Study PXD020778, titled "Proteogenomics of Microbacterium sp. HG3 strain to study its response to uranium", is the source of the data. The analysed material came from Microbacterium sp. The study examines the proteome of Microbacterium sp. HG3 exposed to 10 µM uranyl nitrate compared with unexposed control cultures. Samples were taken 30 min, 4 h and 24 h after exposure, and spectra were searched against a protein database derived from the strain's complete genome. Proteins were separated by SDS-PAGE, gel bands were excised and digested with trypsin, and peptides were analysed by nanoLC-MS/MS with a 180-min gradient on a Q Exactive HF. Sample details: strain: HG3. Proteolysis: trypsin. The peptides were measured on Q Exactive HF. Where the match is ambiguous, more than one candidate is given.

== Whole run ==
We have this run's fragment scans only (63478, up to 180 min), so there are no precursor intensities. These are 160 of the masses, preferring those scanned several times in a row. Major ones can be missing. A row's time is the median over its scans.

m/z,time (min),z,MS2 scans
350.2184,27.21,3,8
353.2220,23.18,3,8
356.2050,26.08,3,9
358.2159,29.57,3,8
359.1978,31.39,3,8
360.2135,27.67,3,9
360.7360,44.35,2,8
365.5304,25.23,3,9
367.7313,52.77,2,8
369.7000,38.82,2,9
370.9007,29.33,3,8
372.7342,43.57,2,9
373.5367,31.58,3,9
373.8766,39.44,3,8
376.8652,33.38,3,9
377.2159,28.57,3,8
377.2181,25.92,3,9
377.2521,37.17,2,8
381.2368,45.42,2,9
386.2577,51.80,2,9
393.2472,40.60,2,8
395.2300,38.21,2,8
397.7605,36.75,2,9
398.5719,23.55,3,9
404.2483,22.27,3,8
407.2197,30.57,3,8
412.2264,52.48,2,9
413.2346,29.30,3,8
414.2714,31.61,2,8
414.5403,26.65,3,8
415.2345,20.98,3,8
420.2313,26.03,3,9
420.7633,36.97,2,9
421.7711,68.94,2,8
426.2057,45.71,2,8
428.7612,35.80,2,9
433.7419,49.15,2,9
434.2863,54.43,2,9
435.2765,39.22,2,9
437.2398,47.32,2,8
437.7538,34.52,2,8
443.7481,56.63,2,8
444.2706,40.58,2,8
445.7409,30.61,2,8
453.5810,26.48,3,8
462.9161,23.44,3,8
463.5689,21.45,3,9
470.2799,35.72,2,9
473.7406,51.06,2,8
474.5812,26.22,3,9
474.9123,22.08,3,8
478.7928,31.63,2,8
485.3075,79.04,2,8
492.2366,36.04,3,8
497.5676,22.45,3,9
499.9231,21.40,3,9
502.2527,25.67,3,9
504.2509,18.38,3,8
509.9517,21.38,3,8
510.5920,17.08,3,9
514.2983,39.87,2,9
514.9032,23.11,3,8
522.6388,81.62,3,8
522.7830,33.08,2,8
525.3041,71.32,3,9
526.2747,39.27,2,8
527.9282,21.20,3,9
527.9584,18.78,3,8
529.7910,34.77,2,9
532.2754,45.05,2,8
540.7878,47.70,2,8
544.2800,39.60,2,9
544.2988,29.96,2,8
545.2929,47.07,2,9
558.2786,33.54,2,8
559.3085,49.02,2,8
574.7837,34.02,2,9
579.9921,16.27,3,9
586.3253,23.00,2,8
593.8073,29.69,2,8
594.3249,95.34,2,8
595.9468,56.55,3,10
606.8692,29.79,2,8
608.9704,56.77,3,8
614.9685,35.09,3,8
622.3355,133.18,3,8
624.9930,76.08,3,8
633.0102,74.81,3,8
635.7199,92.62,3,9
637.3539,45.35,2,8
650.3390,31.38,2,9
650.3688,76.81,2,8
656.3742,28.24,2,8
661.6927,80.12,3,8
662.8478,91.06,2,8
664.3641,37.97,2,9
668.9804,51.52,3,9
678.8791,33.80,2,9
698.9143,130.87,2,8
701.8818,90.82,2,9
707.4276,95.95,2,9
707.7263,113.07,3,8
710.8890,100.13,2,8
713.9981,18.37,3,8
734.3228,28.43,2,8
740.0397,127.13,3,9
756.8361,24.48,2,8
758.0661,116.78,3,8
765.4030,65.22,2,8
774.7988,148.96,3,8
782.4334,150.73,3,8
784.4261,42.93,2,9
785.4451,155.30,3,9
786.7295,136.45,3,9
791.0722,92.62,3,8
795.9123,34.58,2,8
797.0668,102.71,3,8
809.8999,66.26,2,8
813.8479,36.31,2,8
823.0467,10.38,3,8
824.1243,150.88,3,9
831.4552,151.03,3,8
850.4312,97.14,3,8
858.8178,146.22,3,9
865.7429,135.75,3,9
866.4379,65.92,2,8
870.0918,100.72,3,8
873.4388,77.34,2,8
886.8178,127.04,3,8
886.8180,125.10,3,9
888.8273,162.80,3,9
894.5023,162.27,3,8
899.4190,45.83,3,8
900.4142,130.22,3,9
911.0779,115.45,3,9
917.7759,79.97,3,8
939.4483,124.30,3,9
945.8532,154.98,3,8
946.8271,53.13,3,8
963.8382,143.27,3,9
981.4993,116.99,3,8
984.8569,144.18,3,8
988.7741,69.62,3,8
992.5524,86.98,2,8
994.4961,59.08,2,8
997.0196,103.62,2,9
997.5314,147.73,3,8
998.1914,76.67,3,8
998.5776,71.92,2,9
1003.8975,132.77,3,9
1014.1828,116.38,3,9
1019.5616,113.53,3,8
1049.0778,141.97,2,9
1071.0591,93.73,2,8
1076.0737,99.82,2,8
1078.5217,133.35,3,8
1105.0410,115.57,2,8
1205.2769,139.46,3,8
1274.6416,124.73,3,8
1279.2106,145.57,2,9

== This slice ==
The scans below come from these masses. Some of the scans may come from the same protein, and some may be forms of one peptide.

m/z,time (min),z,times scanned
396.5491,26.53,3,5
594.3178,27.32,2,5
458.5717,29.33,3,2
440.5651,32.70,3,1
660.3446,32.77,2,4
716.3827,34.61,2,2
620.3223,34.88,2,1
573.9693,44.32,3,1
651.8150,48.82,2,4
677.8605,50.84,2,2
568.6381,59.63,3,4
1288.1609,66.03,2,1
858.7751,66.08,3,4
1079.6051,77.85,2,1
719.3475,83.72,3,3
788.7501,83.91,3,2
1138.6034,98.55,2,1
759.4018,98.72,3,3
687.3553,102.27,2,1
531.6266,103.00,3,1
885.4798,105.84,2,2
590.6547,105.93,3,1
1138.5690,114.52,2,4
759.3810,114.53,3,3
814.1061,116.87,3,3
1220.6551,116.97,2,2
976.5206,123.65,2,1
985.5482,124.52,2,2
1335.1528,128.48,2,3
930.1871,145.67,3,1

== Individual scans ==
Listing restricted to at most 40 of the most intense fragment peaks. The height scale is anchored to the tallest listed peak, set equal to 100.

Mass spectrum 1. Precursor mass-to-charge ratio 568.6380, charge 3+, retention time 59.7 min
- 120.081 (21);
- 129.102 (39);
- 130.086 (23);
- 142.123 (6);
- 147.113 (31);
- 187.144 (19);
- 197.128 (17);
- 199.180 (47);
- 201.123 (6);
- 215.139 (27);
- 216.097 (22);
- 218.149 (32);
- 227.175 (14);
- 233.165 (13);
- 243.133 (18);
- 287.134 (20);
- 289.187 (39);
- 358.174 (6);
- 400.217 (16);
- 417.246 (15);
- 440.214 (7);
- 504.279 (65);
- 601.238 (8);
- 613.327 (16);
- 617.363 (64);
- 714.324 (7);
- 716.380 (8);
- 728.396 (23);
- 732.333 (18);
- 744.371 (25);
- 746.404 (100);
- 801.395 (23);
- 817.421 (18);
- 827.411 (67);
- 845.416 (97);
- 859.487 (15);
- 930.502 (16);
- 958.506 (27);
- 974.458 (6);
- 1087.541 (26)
What each peak is: {"129.102": "y1-H2O", "130.086": "y1-NH3", "147.113": "y1", "187.144": "TI-CO internal", "197.128": "TI-H2O internal", "199.180": "a2", "201.123": "y2-NH3", "215.139": "TI internal", "216.097": "SQ internal", "218.149": "y2", "227.175": "b2", "243.133": "IE internal", "287.134": "SQA internal", "289.187": "y3", "358.174": "SQAA internal", "400.217": "y4-NH3", "417.246": "y4", "504.279": "y5", "613.327": "b5", "617.363": "y6", "716.380": "a6", "728.396": "y7-H2O", "744.371": "b6", "746.404": "y7", "817.421": "a7", "827.411": "b7-H2O", "845.416": "b7", "859.487": "y8", "930.502": "a8", "958.506": "b8", "1087.541": "b9"}
ID: LLDRDMTIELSQAAK
Confidence: very strong
From: ATP-dependent Clp protease ATP-binding subunit (PWF71_14845, A0AAJ5VA97, Microbacterium maritypicum)

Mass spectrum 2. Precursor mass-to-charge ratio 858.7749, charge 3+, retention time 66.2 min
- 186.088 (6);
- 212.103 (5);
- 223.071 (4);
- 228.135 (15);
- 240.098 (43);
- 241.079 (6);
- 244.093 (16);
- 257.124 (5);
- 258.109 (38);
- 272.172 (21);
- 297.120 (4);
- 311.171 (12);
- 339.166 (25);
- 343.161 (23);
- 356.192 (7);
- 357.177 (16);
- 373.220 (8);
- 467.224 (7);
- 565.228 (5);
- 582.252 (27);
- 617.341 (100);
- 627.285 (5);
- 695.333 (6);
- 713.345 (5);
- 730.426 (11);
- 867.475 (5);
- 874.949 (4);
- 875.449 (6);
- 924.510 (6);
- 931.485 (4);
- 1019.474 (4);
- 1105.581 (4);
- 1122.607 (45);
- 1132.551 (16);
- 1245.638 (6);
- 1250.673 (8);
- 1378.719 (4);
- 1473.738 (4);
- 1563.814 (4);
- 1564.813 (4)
What each peak is: {"186.088": "GQ internal", "228.135": "QV internal", "240.098": "b2-H2O", "241.079": "b2-NH3", "244.093": "QD internal", "257.124": "QQ internal", "258.109": "b2", "272.172": "y2", "339.166": "b3-H2O", "343.161": "VQD internal", "356.192": "y3-NH3", "357.177": "b3", "373.220": "y3", "467.224": "b4-H2O", "582.252": "b5-H2O", "617.341": "y5", "695.333": "b6-H2O", "713.345": "b6", "730.426": "y6", "867.475": "y7", "874.949": "y16++", "875.449": "y16++ isotope", "924.510": "y8", "931.485": "y17++", "1105.581": "y10-NH3", "1122.607": "y10", "1250.673": "y11", "1378.719": "y12", "1563.814": "y14", "1564.813": "y14 isotope"}
ID: EQVQDIIGQGQQQPTGHIPFTPR
Confidence: very strong
From: ATP-dependent Clp protease ATP-binding subunit (PWF71_14845, A0AAJ5VA97, Microbacterium maritypicum)

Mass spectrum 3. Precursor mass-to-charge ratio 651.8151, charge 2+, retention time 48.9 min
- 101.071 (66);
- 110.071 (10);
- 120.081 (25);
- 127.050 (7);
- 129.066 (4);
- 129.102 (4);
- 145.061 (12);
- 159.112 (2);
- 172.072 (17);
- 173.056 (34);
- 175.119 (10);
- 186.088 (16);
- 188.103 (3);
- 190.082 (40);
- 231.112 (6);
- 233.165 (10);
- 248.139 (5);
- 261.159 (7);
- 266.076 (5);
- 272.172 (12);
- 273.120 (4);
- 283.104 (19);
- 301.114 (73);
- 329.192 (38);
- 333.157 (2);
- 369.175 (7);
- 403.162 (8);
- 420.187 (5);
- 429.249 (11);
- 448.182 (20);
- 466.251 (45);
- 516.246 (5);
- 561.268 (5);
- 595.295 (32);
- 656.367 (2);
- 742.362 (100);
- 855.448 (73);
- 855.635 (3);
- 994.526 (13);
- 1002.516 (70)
What each peak is: {"101.071": "Imm-Q", "110.071": "Imm-H", "120.081": "Imm-F", "145.061": "a2", "173.056": "b2", "175.119": "y1", "186.088": "GQ internal", "233.165": "FL-CO internal", "261.159": "FL internal", "272.172": "y2", "273.120": "a3", "283.104": "b3-H2O", "301.114": "b3", "329.192": "y3", "333.157": "GQF internal", "420.187": "a4", "448.182": "b4", "466.251": "y4", "561.268": "b5", "595.295": "y5", "742.362": "y6", "855.448": "y7", "1002.516": "y8"}
ID: DGQFLFEHGPR
Confidence: very strong
From: ATP-dependent Clp protease ATP-binding subunit (PWF71_14845, A0AAJ5VA97, Microbacterium maritypicum)

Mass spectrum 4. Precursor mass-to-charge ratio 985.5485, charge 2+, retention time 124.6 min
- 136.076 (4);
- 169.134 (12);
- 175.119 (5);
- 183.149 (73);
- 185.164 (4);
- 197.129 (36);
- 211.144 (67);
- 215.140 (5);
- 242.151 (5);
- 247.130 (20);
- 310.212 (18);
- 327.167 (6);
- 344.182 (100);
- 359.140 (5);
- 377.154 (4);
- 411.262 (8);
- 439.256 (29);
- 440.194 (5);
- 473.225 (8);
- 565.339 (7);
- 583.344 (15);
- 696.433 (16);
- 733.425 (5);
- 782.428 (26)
What each peak is: -
ID: unassigned

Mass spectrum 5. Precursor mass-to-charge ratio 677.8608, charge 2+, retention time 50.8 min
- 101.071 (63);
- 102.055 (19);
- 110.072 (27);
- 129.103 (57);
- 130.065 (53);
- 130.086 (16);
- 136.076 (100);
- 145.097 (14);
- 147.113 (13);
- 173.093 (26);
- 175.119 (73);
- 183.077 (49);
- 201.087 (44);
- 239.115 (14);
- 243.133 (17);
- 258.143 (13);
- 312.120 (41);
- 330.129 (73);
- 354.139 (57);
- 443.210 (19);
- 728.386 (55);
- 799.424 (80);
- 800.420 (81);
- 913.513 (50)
What each peak is: {"102.055": "a1", "110.072": "Imm-H", "173.093": "a2", "175.119": "y1", "183.077": "b2-H2O", "201.087": "b2", "243.133": "EL internal", "312.120": "b3-H2O", "330.129": "b3", "443.210": "b4", "728.386": "y6", "799.424": "y7"}
ID: EAELIAHAMLTR
Confidence: very strong

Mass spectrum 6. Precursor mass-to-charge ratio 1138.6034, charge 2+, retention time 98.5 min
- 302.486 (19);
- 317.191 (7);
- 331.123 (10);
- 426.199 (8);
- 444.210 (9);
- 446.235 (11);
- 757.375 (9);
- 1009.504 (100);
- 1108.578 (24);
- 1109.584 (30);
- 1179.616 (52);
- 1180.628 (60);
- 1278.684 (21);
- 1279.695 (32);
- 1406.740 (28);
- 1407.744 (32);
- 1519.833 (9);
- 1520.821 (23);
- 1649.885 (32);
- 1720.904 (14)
What each peak is: {"317.191": "y3", "331.123": "b4", "426.199": "b5-H2O", "444.210": "b5", "446.235": "y4", "757.375": "b8", "1009.504": "y9", "1108.578": "y10", "1109.584": "y10 isotope", "1179.616": "y11", "1180.628": "y11 isotope", "1278.684": "y12", "1279.695": "y12 isotope", "1406.740": "y13", "1407.744": "y13 isotope", "1519.833": "y14"}
ID: GTGDLLAELQVAVPTHLDEAAR
Confidence: strong

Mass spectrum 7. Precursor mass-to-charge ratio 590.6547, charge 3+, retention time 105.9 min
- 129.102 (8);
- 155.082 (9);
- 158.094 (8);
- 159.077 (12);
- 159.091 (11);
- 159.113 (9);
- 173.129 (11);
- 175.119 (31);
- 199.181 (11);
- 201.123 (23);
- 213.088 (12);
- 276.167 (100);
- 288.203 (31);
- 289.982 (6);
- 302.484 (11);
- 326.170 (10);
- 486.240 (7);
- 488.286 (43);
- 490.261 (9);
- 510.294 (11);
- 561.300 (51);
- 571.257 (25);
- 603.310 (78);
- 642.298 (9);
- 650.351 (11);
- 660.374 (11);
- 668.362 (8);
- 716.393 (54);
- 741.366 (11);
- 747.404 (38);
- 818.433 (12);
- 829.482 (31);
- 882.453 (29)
What each peak is: {"155.082": "PG internal", "158.094": "y1-NH3", "173.129": "a2", "175.119": "y1", "201.123": "b2", "288.203": "y2", "486.240": "b5", "488.286": "y4", "571.257": "PGMLGD internal", "603.310": "y5", "716.393": "y6", "829.482": "y7"}
ID: LSPGMLGDAVLLDAELR
Confidence: very strong

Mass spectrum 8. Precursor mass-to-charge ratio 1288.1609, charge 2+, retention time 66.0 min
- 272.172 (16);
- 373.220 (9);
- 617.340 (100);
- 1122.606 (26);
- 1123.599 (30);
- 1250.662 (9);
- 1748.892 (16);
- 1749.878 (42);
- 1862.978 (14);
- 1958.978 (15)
What each peak is: {"272.172": "y2", "373.220": "y3", "617.340": "y5", "1122.606": "y10", "1250.662": "y11", "1748.892": "y16"}
ID: EQVQDIIGQGQQQPTGHIPFTPR isolated at M+1
Confidence: moderate
From: ATP-dependent Clp protease ATP-binding subunit (PWF71_14845, A0AAJ5VA97, Microbacterium maritypicum), if the peptide is right

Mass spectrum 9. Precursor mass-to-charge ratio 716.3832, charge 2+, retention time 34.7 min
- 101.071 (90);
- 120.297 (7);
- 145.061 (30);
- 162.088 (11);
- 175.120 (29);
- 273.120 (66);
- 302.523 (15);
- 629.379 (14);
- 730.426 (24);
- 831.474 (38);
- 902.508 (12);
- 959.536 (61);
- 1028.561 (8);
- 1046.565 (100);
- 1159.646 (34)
What each peak is: {"101.071": "Imm-Q", "145.061": "b2", "175.120": "y1", "273.120": "b3", "629.379": "y7", "730.426": "y8", "831.474": "y9", "902.508": "y10", "959.536": "y11", "1028.561": "y12-H2O", "1046.565": "y12", "1159.646": "y13"}
ID: SGQLSGATTAGAAALR
Confidence: very strong

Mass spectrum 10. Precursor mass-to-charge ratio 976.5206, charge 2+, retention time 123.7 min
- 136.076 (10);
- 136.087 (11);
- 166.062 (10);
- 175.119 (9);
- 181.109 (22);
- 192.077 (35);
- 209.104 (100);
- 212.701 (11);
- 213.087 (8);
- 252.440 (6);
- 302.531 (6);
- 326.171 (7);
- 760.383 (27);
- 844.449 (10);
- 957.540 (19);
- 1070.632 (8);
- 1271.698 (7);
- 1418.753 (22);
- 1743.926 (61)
What each peak is: {"175.119": "y1", "181.109": "a2", "209.104": "b2", "213.087": "PD internal", "326.171": "PDI internal", "844.449": "y7", "957.540": "y8", "1070.632": "y9", "1271.698": "y11", "1418.753": "y12", "1743.926": "y15"}
ID: AHPDIFNSLLQILEEGR
Confidence: strong
From: ATP-dependent Clp protease ATP-binding subunit (PWF71_14845, A0AAJ5VA97, Microbacterium maritypicum)

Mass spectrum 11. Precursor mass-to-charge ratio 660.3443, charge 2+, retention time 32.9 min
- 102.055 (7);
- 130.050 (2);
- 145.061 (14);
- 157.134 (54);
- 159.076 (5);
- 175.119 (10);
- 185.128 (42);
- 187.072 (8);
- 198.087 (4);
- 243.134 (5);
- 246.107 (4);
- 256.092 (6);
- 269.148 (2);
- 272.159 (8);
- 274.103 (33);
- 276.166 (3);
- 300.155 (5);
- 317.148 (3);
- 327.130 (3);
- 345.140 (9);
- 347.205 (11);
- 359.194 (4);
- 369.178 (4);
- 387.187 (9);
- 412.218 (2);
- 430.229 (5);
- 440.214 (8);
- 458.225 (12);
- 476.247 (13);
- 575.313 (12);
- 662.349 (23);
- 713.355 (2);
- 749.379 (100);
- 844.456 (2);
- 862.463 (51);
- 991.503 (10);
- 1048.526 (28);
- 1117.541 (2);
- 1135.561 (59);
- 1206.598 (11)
What each peak is: {"102.055": "Imm-E", "145.061": "SG internal", "157.134": "a2", "159.076": "AS internal", "175.119": "y1", "185.128": "b2", "187.072": "GE internal", "243.134": "EI internal", "256.092": "SGE-H2O internal", "272.159": "b3", "274.103": "SGE internal", "276.166": "y2", "300.155": "GEI internal", "345.140": "ASGE internal", "347.205": "y3", "387.187": "SGEI internal", "430.229": "a5", "440.214": "b5-H2O", "458.225": "b5", "476.247": "y4", "575.313": "y5", "662.349": "y6", "749.379": "y7", "862.463": "y8", "991.503": "y9", "1048.526": "y10", "1117.541": "y11-H2O", "1135.561": "y11", "1206.598": "y12"}
ID: LASGEISSVEATR
Confidence: very strong

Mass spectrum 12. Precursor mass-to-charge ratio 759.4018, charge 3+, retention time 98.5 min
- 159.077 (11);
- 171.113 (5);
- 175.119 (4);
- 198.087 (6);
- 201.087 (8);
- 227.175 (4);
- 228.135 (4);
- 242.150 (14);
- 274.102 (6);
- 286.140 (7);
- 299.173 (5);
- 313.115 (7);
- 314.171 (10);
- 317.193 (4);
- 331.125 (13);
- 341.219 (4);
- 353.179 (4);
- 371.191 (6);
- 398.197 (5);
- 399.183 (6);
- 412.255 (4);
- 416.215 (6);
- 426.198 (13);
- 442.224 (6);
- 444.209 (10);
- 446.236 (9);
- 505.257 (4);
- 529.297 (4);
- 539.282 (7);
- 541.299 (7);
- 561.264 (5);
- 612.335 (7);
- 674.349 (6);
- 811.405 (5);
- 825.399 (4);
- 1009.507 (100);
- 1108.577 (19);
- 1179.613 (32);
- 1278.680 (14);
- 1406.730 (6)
The same neutral mass as scan 6, in a different charge state and at about the same time. Shared peaks include that scan's b5, y3, y4, y9, y10, y11, y12 and y13.
What each peak is: {"159.077": "b2", "171.113": "VA internal", "175.119": "y1", "198.087": "b3-H2O", "201.087": "AE internal", "227.175": "LL internal", "228.135": "QV internal", "242.150": "LQ internal", "274.102": "TGD internal", "286.140": "GDL internal", "299.173": "QVA internal", "313.115": "b4-H2O", "314.171": "LAE internal", "317.193": "y3", "331.125": "b4", "341.219": "LQV internal", "371.191": "ELQ internal", "412.255": "LQVA internal", "416.215": "a5", "426.198": "b5-H2O", "444.209": "b5", "446.236": "y4", "505.257": "y9++", "539.282": "b6-H2O", "561.264": "y5", "674.349": "y6", "811.405": "y7", "1009.507": "y9", "1108.577": "y10", "1179.613": "y11", "1278.680": "y12", "1406.730": "y13"}
ID: GTGDLLAELQVAVPTHLDEAAR
Confidence: very strong

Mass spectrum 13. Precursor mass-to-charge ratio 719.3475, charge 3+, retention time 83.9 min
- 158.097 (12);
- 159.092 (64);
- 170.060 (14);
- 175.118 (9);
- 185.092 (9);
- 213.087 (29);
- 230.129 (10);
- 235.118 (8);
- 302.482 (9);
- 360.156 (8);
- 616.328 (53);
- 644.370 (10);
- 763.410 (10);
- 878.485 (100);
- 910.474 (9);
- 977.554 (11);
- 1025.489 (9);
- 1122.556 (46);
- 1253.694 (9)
What each peak is: {"159.092": "Imm-W", "175.118": "y1", "230.129": "a2", "235.118": "PH internal", "644.370": "y6", "763.410": "y7-H2O", "878.485": "y8", "977.554": "y9", "1253.694": "y11"}
ID: WADDGDGWYLVPHGEIVAR
Confidence: strong

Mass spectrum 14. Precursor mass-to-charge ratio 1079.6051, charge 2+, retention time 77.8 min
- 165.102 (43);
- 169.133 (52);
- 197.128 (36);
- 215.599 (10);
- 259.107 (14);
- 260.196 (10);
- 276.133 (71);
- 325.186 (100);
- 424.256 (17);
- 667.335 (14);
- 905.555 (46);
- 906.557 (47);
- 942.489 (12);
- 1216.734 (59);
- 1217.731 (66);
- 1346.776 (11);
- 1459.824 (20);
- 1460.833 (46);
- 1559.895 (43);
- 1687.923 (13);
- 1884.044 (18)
What each peak is: {"259.107": "b2-NH3", "260.196": "y2", "276.133": "b2", "325.186": "QPV internal", "424.256": "PVQV internal", "905.555": "y8", "906.557": "y8 isotope", "1216.734": "y11", "1217.731": "y11 isotope", "1459.824": "y13"}
ID: FQPVQVNEPTLPHAINILK
Confidence: strong
From: ATP-dependent Clp protease ATP-binding subunit (PWF71_14845, A0AAJ5VA97, Microbacterium maritypicum)

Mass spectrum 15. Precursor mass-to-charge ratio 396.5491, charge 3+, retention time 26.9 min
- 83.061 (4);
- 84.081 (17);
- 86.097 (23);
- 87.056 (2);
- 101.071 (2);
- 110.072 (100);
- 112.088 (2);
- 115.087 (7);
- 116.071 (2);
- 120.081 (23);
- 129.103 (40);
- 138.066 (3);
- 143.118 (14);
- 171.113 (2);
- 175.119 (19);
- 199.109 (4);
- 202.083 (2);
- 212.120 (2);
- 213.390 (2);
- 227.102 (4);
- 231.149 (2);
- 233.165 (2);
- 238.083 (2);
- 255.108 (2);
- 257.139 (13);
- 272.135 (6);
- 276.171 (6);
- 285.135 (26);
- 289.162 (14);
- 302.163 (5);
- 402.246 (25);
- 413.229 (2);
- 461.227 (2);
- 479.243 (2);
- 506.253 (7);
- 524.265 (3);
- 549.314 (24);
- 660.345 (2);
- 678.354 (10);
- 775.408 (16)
What each peak is: {"84.081": "Imm-K-NH3", "86.097": "Imm-L/I", "87.056": "Imm-N", "110.072": "Imm-H", "112.088": "Imm-R-NH3", "120.081": "Imm-F", "175.119": "y1", "199.109": "PE-CO internal", "227.102": "PE internal", "257.139": "a2", "272.135": "y2-NH3", "276.171": "FK internal", "285.135": "b2", "289.162": "y2", "402.246": "y3", "413.229": "b3", "549.314": "y4", "660.345": "y5-H2O", "678.354": "y5", "775.408": "y6"}
ID: HFKPEFLNR
Confidence: very strong
From: ATP-dependent Clp protease ATP-binding subunit (PWF71_14845, A0AAJ5VA97, Microbacterium maritypicum)

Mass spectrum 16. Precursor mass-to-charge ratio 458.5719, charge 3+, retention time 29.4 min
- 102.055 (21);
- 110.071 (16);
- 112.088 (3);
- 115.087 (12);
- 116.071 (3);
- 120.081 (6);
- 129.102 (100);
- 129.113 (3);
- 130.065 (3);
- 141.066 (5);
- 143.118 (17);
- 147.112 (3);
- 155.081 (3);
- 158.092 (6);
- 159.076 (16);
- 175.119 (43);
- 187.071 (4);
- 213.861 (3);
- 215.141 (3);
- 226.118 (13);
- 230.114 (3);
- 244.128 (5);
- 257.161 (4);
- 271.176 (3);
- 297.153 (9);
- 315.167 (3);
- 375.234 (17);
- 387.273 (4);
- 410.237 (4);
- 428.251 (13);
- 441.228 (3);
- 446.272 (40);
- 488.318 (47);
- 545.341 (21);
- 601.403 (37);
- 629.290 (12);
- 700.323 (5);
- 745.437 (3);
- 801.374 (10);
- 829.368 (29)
What each peak is: {"102.055": "Imm-E", "112.088": "Imm-R-NH3", "129.113": "Imm-R", "158.092": "y1-NH3", "175.119": "y1", "271.176": "y2-NH3", "375.234": "y3", "446.272": "y4", "545.341": "y5", "629.290": "b5", "700.323": "b6", "801.374": "a7", "829.368": "b7"}
ID: LDRDEAEVASLR
Confidence: very strong

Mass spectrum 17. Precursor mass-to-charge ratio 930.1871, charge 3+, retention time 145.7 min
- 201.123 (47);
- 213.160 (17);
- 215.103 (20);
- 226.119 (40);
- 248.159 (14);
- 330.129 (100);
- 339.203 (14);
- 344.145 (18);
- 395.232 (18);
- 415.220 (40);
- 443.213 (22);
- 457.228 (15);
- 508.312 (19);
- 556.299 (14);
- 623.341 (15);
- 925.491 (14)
What each peak is: {"201.123": "LS internal", "213.160": "IV internal", "215.103": "b2", "226.119": "PQ internal", "248.159": "y2", "330.129": "b3", "339.203": "PQL internal", "344.145": "DDI internal", "395.232": "y3", "415.220": "a4", "443.213": "b4", "457.228": "DDII internal", "508.312": "y4", "556.299": "b5", "623.341": "y5"}
ID: VDDIIVFPQLSKEELVQIVDLFTK
Confidence: strong
From: ATP-dependent Clp protease ATP-binding subunit (PWF71_14845, A0AAJ5VA97, Microbacterium maritypicum)

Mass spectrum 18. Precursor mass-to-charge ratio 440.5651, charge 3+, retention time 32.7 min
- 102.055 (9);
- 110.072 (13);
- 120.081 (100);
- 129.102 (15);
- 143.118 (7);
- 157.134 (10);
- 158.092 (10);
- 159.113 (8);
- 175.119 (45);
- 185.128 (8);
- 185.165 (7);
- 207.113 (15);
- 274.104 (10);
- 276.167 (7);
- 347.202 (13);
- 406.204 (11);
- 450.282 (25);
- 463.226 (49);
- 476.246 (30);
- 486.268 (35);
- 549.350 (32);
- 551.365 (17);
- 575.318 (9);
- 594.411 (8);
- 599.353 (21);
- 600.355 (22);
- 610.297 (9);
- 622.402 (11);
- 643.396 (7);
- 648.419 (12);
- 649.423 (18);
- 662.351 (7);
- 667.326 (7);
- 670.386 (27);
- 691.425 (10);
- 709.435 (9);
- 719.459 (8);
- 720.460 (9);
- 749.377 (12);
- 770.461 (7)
The same neutral mass as scan 11, in a different charge state and at about the same time. Shared peaks include scan 11's b2, y1, y2, y3, y4, y5, y6 and y7.
What each peak is: {"102.055": "Imm-E", "157.134": "a2", "158.092": "y1-NH3", "175.119": "y1", "185.128": "b2", "274.104": "SGE internal", "276.167": "y2", "347.202": "y3", "476.246": "y4", "575.318": "y5", "662.351": "y6", "749.377": "y7"}
ID: LASGEISSVEATR
Confidence: very strong
Apparently also in the isolation window: RVTEIAVVFKR [z=3] - y3 450.282, b4 486.268, y4 549.350, b5 599.353, y5 648.419, b6 670.386, y6 719.459

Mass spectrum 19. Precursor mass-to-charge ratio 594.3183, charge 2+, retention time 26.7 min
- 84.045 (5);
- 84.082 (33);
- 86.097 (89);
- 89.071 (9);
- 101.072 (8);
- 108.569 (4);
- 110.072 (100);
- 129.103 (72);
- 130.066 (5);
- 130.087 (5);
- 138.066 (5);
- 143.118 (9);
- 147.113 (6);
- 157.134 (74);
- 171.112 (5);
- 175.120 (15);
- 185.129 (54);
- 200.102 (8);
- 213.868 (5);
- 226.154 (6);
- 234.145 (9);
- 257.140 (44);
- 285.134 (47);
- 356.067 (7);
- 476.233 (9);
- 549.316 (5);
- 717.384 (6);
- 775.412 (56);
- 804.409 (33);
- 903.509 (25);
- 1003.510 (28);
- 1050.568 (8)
The same neutral mass as scan 15, at another charge and at about the same time. Shared peaks include that scan's b2, y1, y4 and y6.
What each peak is: {"84.045": "Imm-E-H2O", "84.082": "Imm-K-NH3", "86.097": "Imm-L/I", "110.072": "Imm-H", "175.120": "y1", "226.154": "KP internal", "257.140": "a2", "285.134": "b2", "549.316": "y4", "775.412": "y6", "903.509": "y7", "1050.568": "y8"}
ID: HFKPEFLNR
Confidence: very strong
From: ATP-dependent Clp protease ATP-binding subunit (PWF71_14845, A0AAJ5VA97, Microbacterium maritypicum)

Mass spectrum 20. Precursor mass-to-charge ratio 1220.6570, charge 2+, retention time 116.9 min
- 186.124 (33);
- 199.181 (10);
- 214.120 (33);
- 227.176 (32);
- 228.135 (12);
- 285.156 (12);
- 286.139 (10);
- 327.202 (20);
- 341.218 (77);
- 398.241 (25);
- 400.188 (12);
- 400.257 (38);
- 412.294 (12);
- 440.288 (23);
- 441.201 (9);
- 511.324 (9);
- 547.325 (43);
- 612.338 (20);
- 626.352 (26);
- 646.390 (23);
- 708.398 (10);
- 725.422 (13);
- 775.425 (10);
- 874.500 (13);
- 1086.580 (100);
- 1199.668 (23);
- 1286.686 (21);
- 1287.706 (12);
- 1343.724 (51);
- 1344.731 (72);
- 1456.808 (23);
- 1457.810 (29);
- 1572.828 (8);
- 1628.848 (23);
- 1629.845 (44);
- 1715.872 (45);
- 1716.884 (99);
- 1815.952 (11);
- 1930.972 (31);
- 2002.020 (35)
What each peak is: {"186.124": "NV-CO internal", "199.181": "a2", "214.120": "NV internal", "227.176": "b2", "228.135": "LN internal", "285.156": "NVA internal", "286.139": "VAD internal", "327.202": "LNV internal", "341.218": "b3", "398.241": "LNVA internal", "400.257": "y4", "412.294": "a4", "440.288": "b4", "441.201": "PDVE internal", "511.324": "b5", "547.325": "y5", "626.352": "b6", "646.390": "y6", "708.398": "b7-NH3", "725.422": "b7", "775.425": "y7", "874.500": "y8", "1086.580": "y10", "1199.668": "y11", "1286.686": "y12", "1343.724": "y13", "1344.731": "y13 isotope", "1456.808": "y14", "1457.810": "y14 isotope", "1628.848": "y16", "1629.845": "y16 isotope", "1715.872": "y17"}
ID: ILNVADVSGDLGSLPDVEVFGPVK
Confidence: weak
Not ruled out: ILNVADVSGDIGSLPDVEVFGPVK [weak]
Mass alone cannot separate the I and L versions.

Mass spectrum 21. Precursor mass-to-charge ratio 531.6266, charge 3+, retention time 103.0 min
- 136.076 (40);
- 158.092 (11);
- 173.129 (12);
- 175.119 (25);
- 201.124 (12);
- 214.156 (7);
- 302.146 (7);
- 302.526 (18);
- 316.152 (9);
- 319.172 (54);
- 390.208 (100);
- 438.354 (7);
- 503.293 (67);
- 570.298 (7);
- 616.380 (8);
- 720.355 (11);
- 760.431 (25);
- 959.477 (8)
What each peak is: {"136.076": "Imm-Y", "158.092": "y1-NH3", "173.129": "SL-CO internal", "175.119": "y1", "201.124": "SL internal", "214.156": "a2", "302.146": "y3-NH3", "316.152": "SLD internal", "319.172": "y3", "390.208": "y4", "503.293": "y5", "616.380": "y6", "720.355": "b6", "760.431": "y8", "959.477": "b9-H2O"}
ID: QLYSLDLGSLIAGSR
Confidence: very strong
From: ATP-dependent Clp protease ATP-binding subunit (PWF71_14845, A0AAJ5VA97, Microbacterium maritypicum)

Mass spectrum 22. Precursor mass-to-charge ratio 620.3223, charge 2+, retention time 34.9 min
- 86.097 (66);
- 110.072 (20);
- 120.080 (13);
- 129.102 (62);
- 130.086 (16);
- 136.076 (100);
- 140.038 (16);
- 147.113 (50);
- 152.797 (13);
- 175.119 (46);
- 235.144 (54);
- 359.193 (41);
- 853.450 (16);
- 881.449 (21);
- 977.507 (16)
What each peak is: {"86.097": "Imm-L/I", "120.080": "Imm-F", "129.102": "y1-H2O", "130.086": "y1-NH3", "136.076": "Imm-Y", "147.113": "y1", "235.144": "a2", "359.193": "y3", "881.449": "b7", "977.507": "y8"}
ID: YVSDRFLPDK
Confidence: strong
From: ATP-dependent Clp protease ATP-binding subunit (PWF71_14845, A0AAJ5VA97, Microbacterium maritypicum)

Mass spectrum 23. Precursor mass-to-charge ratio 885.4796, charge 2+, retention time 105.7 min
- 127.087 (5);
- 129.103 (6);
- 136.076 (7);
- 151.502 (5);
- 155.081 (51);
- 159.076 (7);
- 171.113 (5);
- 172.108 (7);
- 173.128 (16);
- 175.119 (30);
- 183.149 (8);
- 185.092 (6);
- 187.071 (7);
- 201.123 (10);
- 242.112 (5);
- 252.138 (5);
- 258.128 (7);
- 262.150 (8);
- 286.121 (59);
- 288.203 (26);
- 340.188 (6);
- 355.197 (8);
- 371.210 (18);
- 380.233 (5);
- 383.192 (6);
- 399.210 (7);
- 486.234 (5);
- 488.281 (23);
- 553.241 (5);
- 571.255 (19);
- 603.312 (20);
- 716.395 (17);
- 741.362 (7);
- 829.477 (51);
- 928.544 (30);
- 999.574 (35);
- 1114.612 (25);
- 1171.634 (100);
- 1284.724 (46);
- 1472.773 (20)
Same neutral mass as scan 7, at another charge and at about the same time. Recurring here: scan 7's b2, b5, y1, y2, y4, y5, y6 and y7.
What each peak is: {"127.087": "PG-CO internal", "155.081": "PG internal", "159.076": "DA-CO internal", "171.113": "LG internal", "173.128": "a2", "175.119": "y1", "185.092": "SP internal", "187.071": "DA internal", "201.123": "b2", "242.112": "SPG internal", "286.121": "PGM internal", "288.203": "y2", "355.197": "b4", "486.234": "b5", "488.281": "y4", "571.255": "PGMLGD internal", "603.312": "y5", "716.395": "y6", "829.477": "y7", "928.544": "y8", "999.574": "y9", "1114.612": "y10", "1171.634": "y11", "1284.724": "y12", "1472.773": "y14"}
ID: LSPGMLGDAVLLDAELR
Confidence: very strong

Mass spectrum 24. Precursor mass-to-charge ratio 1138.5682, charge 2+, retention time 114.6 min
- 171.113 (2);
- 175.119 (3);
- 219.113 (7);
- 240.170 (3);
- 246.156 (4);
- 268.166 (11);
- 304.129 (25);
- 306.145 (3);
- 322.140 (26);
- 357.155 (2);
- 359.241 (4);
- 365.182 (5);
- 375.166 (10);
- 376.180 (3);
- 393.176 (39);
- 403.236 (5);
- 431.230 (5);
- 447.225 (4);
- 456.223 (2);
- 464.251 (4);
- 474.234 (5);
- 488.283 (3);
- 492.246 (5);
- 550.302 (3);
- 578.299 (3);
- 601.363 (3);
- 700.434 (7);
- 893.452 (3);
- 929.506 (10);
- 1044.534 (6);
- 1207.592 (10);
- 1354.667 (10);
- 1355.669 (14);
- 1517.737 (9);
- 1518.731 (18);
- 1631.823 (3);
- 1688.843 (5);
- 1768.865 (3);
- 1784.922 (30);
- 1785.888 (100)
What each peak is: {"171.113": "AV internal", "175.119": "y1", "219.113": "FA internal", "246.156": "y2", "268.166": "AVP internal", "304.129": "b3-H2O", "306.145": "SFA internal", "322.140": "b3", "359.241": "y3", "365.182": "a4", "375.166": "b4-H2O", "393.176": "b4", "431.230": "PGLY internal", "464.251": "a5", "474.234": "b5-H2O", "488.283": "y4", "492.246": "b5", "578.299": "PGLYF internal", "601.363": "y5", "700.434": "y6", "929.506": "y8", "1044.534": "y9", "1207.592": "y10", "1354.667": "y11", "1355.669": "y11 isotope", "1517.737": "y12"}
ID: SSFAVPGLYFYDNDVIEIAR
Confidence: very strong

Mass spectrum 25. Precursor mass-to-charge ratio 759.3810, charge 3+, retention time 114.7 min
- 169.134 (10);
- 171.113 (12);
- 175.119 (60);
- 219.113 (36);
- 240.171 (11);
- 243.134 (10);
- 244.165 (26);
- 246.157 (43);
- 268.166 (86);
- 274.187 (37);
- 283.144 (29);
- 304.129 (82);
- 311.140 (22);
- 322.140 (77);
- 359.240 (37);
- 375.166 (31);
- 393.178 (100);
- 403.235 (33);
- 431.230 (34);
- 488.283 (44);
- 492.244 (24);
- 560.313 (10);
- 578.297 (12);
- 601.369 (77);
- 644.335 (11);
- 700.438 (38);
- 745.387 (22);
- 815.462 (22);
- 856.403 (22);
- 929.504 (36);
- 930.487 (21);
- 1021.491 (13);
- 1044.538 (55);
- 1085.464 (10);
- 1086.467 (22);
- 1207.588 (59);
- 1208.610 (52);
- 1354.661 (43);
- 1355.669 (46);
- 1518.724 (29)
Same neutral mass as scan 24, in a different charge state and at about the same time. Shared peaks include that scan's y3, y4, y5, y6, y8, y9, y10 and y11.
What each peak is: {"171.113": "AV internal", "175.119": "y1", "219.113": "FA internal", "243.134": "IE internal", "246.157": "y2", "268.166": "AVP internal", "283.144": "YF-CO internal", "304.129": "b3-H2O", "311.140": "YF internal", "322.140": "b3", "359.240": "y3", "375.166": "b4-H2O", "393.178": "b4", "431.230": "PGLY internal", "488.283": "y4", "492.244": "b5", "578.297": "PGLYF internal", "601.369": "y5", "700.438": "y6", "815.462": "y7", "929.504": "y8", "1044.538": "y9", "1207.588": "y10", "1354.661": "y11", "1355.669": "y11 isotope"}
ID: SSFAVPGLYFYDNDVIEIAR
Confidence: very strong

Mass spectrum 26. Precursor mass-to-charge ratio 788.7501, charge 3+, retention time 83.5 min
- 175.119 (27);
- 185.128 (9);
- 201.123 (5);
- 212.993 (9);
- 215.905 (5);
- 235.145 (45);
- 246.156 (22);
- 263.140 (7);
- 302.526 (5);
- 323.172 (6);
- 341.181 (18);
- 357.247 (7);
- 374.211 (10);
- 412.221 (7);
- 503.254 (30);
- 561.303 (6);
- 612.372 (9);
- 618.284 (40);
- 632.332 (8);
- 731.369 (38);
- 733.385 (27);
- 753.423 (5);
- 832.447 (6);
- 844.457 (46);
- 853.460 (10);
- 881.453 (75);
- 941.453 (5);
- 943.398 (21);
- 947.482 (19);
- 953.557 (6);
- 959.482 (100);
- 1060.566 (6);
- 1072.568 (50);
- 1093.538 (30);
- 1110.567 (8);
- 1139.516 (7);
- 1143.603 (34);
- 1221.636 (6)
What each peak is: {"175.119": "y1", "185.128": "AI internal", "235.145": "a2", "246.156": "y2", "263.140": "b2", "341.181": "PDK internal", "374.211": "y4", "412.221": "PDKA internal", "503.254": "y5", "618.284": "y6", "731.369": "y7", "733.385": "y14-H2O++", "844.457": "y8", "853.460": "a7", "881.453": "b7", "959.482": "y9", "1072.568": "y10", "1093.538": "b9", "1143.603": "y11", "1221.636": "b10"}
ID: YVSDRFLPDKAIDLIDEAGAR
Confidence: strong
From: ATP-dependent Clp protease ATP-binding subunit (PWF71_14845, A0AAJ5VA97, Microbacterium maritypicum)

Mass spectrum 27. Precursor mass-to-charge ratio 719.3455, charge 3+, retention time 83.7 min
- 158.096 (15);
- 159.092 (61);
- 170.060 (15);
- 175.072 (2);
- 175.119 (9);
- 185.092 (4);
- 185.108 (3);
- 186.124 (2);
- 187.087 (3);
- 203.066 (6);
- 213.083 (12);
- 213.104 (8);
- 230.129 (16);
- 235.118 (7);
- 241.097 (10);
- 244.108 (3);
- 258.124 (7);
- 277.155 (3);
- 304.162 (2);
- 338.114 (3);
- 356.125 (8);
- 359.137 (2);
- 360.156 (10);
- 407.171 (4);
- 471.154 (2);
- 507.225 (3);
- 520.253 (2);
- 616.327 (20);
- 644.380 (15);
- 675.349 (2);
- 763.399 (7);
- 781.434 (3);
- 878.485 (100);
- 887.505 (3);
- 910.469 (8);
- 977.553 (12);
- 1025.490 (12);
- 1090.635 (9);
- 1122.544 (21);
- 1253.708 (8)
Same precursor as scan 13 and at about the same time. The peaks in common include that scan's y1, y6, y8, y9 and y11.
What each peak is: {"159.092": "Imm-W", "175.119": "y1", "230.129": "a2", "235.118": "PH internal", "244.108": "GW internal", "258.124": "b2", "277.155": "YL internal", "359.137": "DGW internal", "407.171": "GWY internal", "520.253": "GWYL internal", "644.380": "y6", "781.434": "y7", "878.485": "y8", "977.553": "y9", "1090.635": "y10", "1253.708": "y11"}
ID: WADDGDGWYLVPHGEIVAR
Confidence: strong
Apparently also in the isolation window: SDIPDFFPGDTVK [z=2] - b2 203.066, y6 616.327, y7 763.399, y8 910.469, y9 1025.490, y10 1122.544

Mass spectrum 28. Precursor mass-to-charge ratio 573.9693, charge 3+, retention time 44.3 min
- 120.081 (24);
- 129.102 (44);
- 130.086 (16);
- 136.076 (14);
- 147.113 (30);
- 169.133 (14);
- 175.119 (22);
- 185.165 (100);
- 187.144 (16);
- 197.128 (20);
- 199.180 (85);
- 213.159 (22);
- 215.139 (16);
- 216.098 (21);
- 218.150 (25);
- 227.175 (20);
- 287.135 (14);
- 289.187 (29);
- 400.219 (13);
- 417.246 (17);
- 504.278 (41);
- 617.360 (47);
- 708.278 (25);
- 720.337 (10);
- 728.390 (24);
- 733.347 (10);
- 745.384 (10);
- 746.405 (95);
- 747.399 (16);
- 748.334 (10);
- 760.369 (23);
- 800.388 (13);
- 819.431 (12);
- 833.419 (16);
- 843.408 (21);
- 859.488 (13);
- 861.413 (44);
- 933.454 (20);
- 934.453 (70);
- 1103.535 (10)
Compared with scan 1, this peptide measures about 15.99 Da heavier. Recurring here: scan 1's y1, y2, y3, y4, y5, y6, y7 and y8. Shifted by that mass: scan 1's b6 to 760.369, b7 to 861.413, b9 to 1103.535.
What each peak is: {"129.102": "y1-H2O", "130.086": "y1-NH3", "147.113": "y1", "187.144": "TI-CO internal", "197.128": "TI-H2O internal", "199.180": "a2", "215.139": "TI internal", "216.098": "SQ internal", "218.150": "y2", "227.175": "b2", "287.135": "SQA internal", "289.187": "y3", "400.219": "y4-NH3", "417.246": "y4", "504.278": "y5", "617.360": "y6", "728.390": "y7-H2O", "746.405": "y7", "760.369": "b6", "833.419": "a7", "843.408": "b7-H2O", "859.488": "y8", "861.413": "b7", "1103.535": "b9"}
ID: LLDRDM(ox)TIELSQAAK
Confidence: very strong
From: ATP-dependent Clp protease ATP-binding subunit (PWF71_14845, A0AAJ5VA97, Microbacterium maritypicum)

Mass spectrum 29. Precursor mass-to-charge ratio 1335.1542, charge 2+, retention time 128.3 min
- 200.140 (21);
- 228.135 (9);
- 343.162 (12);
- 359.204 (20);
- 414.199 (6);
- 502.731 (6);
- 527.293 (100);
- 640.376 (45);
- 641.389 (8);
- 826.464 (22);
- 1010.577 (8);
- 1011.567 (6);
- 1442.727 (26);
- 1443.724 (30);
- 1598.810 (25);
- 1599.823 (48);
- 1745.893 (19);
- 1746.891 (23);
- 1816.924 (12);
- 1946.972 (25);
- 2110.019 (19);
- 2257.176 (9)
What each peak is: {"200.140": "a2", "228.135": "b2", "343.162": "b3", "359.204": "y3", "414.199": "b4", "527.293": "y5", "640.376": "y6", "826.464": "y7", "1010.577": "y9", "1442.727": "y13", "1443.724": "y13 isotope", "1598.810": "y15", "1599.823": "y15 isotope", "1745.893": "y16", "1746.891": "y16 isotope", "1816.924": "y17"}
ID: NIDAFYEAFGVTESDALWLPAPSR
Confidence: very strong

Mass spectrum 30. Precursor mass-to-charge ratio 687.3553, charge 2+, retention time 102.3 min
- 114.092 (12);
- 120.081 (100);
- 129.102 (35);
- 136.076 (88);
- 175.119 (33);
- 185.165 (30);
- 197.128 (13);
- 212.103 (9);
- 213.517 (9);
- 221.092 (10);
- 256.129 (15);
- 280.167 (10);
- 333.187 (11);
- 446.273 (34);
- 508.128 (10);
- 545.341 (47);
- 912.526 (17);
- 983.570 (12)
The same neutral mass as scan 16, at another charge, but 73 min later. The peaks in common include that scan's y1, y4 and y5.
What each peak is: {"175.119": "y1", "446.273": "y4", "545.341": "y5"}
ID: LDRDEAEVASLR
Confidence: strong

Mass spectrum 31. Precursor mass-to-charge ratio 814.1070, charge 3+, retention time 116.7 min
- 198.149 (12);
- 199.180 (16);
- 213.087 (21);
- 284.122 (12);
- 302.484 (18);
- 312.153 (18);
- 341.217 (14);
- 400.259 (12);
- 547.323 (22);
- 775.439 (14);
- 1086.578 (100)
What each peak is: {"199.180": "a2", "213.087": "PD internal", "312.153": "PDV internal", "341.217": "b3", "400.259": "y4", "547.323": "y5", "775.439": "y7", "1086.578": "y10"}
ID: ILNVADVSGDLGSLPDVEVFGPVK
Confidence: very weak
Not ruled out: ILNVADVSGDIGSLPDVEVFGPVK [very weak]
Mass alone cannot separate the I and L versions.

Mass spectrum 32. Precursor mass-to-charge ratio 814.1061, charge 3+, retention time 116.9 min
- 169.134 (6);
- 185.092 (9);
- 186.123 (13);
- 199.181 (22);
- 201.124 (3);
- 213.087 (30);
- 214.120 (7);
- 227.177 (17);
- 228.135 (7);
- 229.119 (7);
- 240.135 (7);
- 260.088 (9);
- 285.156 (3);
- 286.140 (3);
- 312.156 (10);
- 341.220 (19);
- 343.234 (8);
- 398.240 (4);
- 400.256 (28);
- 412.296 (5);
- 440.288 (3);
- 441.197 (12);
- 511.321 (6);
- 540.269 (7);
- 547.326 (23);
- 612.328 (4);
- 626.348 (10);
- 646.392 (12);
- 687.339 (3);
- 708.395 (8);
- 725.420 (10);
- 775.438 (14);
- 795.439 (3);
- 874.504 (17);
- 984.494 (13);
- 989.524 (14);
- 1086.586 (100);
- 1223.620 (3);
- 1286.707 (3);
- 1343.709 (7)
What each peak is: {"185.092": "PD-CO internal", "186.123": "NV-CO internal", "199.181": "a2", "201.124": "SL internal", "213.087": "PD internal", "214.120": "NV internal", "227.177": "b2", "228.135": "LN internal", "229.119": "DL internal", "260.088": "SGD internal", "285.156": "NVA internal", "286.140": "VAD internal", "312.156": "PDV internal", "341.220": "b3", "343.234": "y3", "398.240": "LNVA internal", "400.256": "y4", "440.288": "b4", "441.197": "PDVE internal", "511.321": "b5", "540.269": "PDVEV internal", "547.326": "y5", "626.348": "b6", "646.392": "y6", "687.339": "PDVEVF internal", "708.395": "b7-NH3", "725.420": "b7", "775.438": "y7", "795.439": "b8-NH3", "874.504": "y8", "984.494": "b10", "989.524": "y9", "1086.586": "y10", "1223.620": "b13-H2O", "1286.707": "y12", "1343.709": "y13"}
ID: ILNVADVSGDLGSLPDVEVFGPVK
Confidence: weak
Not ruled out: ILNVADVSGDIGSLPDVEVFGPVK [weak]
Mass alone cannot separate the I and L versions.

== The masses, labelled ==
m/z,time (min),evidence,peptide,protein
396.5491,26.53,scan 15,HFKPEFLNR,ATP-dependent Clp protease ATP-binding subunit (A0AAJ5VA97)
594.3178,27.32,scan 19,HFKPEFLNR,ATP-dependent Clp protease ATP-binding subunit (A0AAJ5VA97)
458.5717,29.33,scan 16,LDRDEAEVASLR,-
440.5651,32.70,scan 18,LASGEISSVEATR,-
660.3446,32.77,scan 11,LASGEISSVEATR,-
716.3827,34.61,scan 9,SGQLSGATTAGAAALR,-
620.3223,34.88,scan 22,YVSDRFLPDK,ATP-dependent Clp protease ATP-binding subunit (A0AAJ5VA97)
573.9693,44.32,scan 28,LLDRDM(ox)TIELSQAAK,ATP-dependent Clp protease ATP-binding subunit (A0AAJ5VA97)
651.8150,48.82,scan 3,DGQFLFEHGPR,ATP-dependent Clp protease ATP-binding subunit (A0AAJ5VA97)
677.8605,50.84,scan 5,EAELIAHAMLTR,-
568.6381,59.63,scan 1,LLDRDMTIELSQAAK,ATP-dependent Clp protease ATP-binding subunit (A0AAJ5VA97)
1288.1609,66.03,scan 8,EQVQDIIGQGQQQPTGHIPFTPR isolated at M+1 (uncertain),"ATP-dependent Clp protease ATP-binding subunit (A0AAJ5VA97), if the peptide is right"
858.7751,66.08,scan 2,EQVQDIIGQGQQQPTGHIPFTPR,ATP-dependent Clp protease ATP-binding subunit (A0AAJ5VA97)
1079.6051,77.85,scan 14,FQPVQVNEPTLPHAINILK,ATP-dependent Clp protease ATP-binding subunit (A0AAJ5VA97)
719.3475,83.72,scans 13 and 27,WADDGDGWYLVPHGEIVAR,-
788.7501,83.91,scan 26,YVSDRFLPDKAIDLIDEAGAR,ATP-dependent Clp protease ATP-binding subunit (A0AAJ5VA97)
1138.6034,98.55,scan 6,GTGDLLAELQVAVPTHLDEAAR,-
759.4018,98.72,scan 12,GTGDLLAELQVAVPTHLDEAAR,-
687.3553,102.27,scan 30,LDRDEAEVASLR,-
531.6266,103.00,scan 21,QLYSLDLGSLIAGSR,ATP-dependent Clp protease ATP-binding subunit (A0AAJ5VA97)
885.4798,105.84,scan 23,LSPGMLGDAVLLDAELR,-
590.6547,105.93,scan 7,LSPGMLGDAVLLDAELR,-
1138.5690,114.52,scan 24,SSFAVPGLYFYDNDVIEIAR,-
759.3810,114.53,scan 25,SSFAVPGLYFYDNDVIEIAR,-
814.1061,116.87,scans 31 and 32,ILNVADVSGDLGSLPDVEVFGPVK (I or L uncertain),-
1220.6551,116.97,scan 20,ILNVADVSGDLGSLPDVEVFGPVK (I or L uncertain),-
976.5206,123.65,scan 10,AHPDIFNSLLQILEEGR,ATP-dependent Clp protease ATP-binding subunit (A0AAJ5VA97)
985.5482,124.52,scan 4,unassigned,-
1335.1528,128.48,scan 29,NIDAFYEAFGVTESDALWLPAPSR,-
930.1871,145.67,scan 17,VDDIIVFPQLSKEELVQIVDLFTK,ATP-dependent Clp protease ATP-binding subunit (A0AAJ5VA97)

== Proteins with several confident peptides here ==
- Scans 1, 2, 3, 10, 14, 15, 17, 19, 21, 22, 26 and 28: 10 peptides of ATP-dependent Clp protease ATP-binding subunit (PWF71_14845, A0AAJ5VA97, Microbacterium maritypicum). These scans cover residues 61-83, 246-260, 342-360, 389-409, 630-646, 704-736, 742-756 and 806-816 of its 844 residues. Scan 8 may belong here too.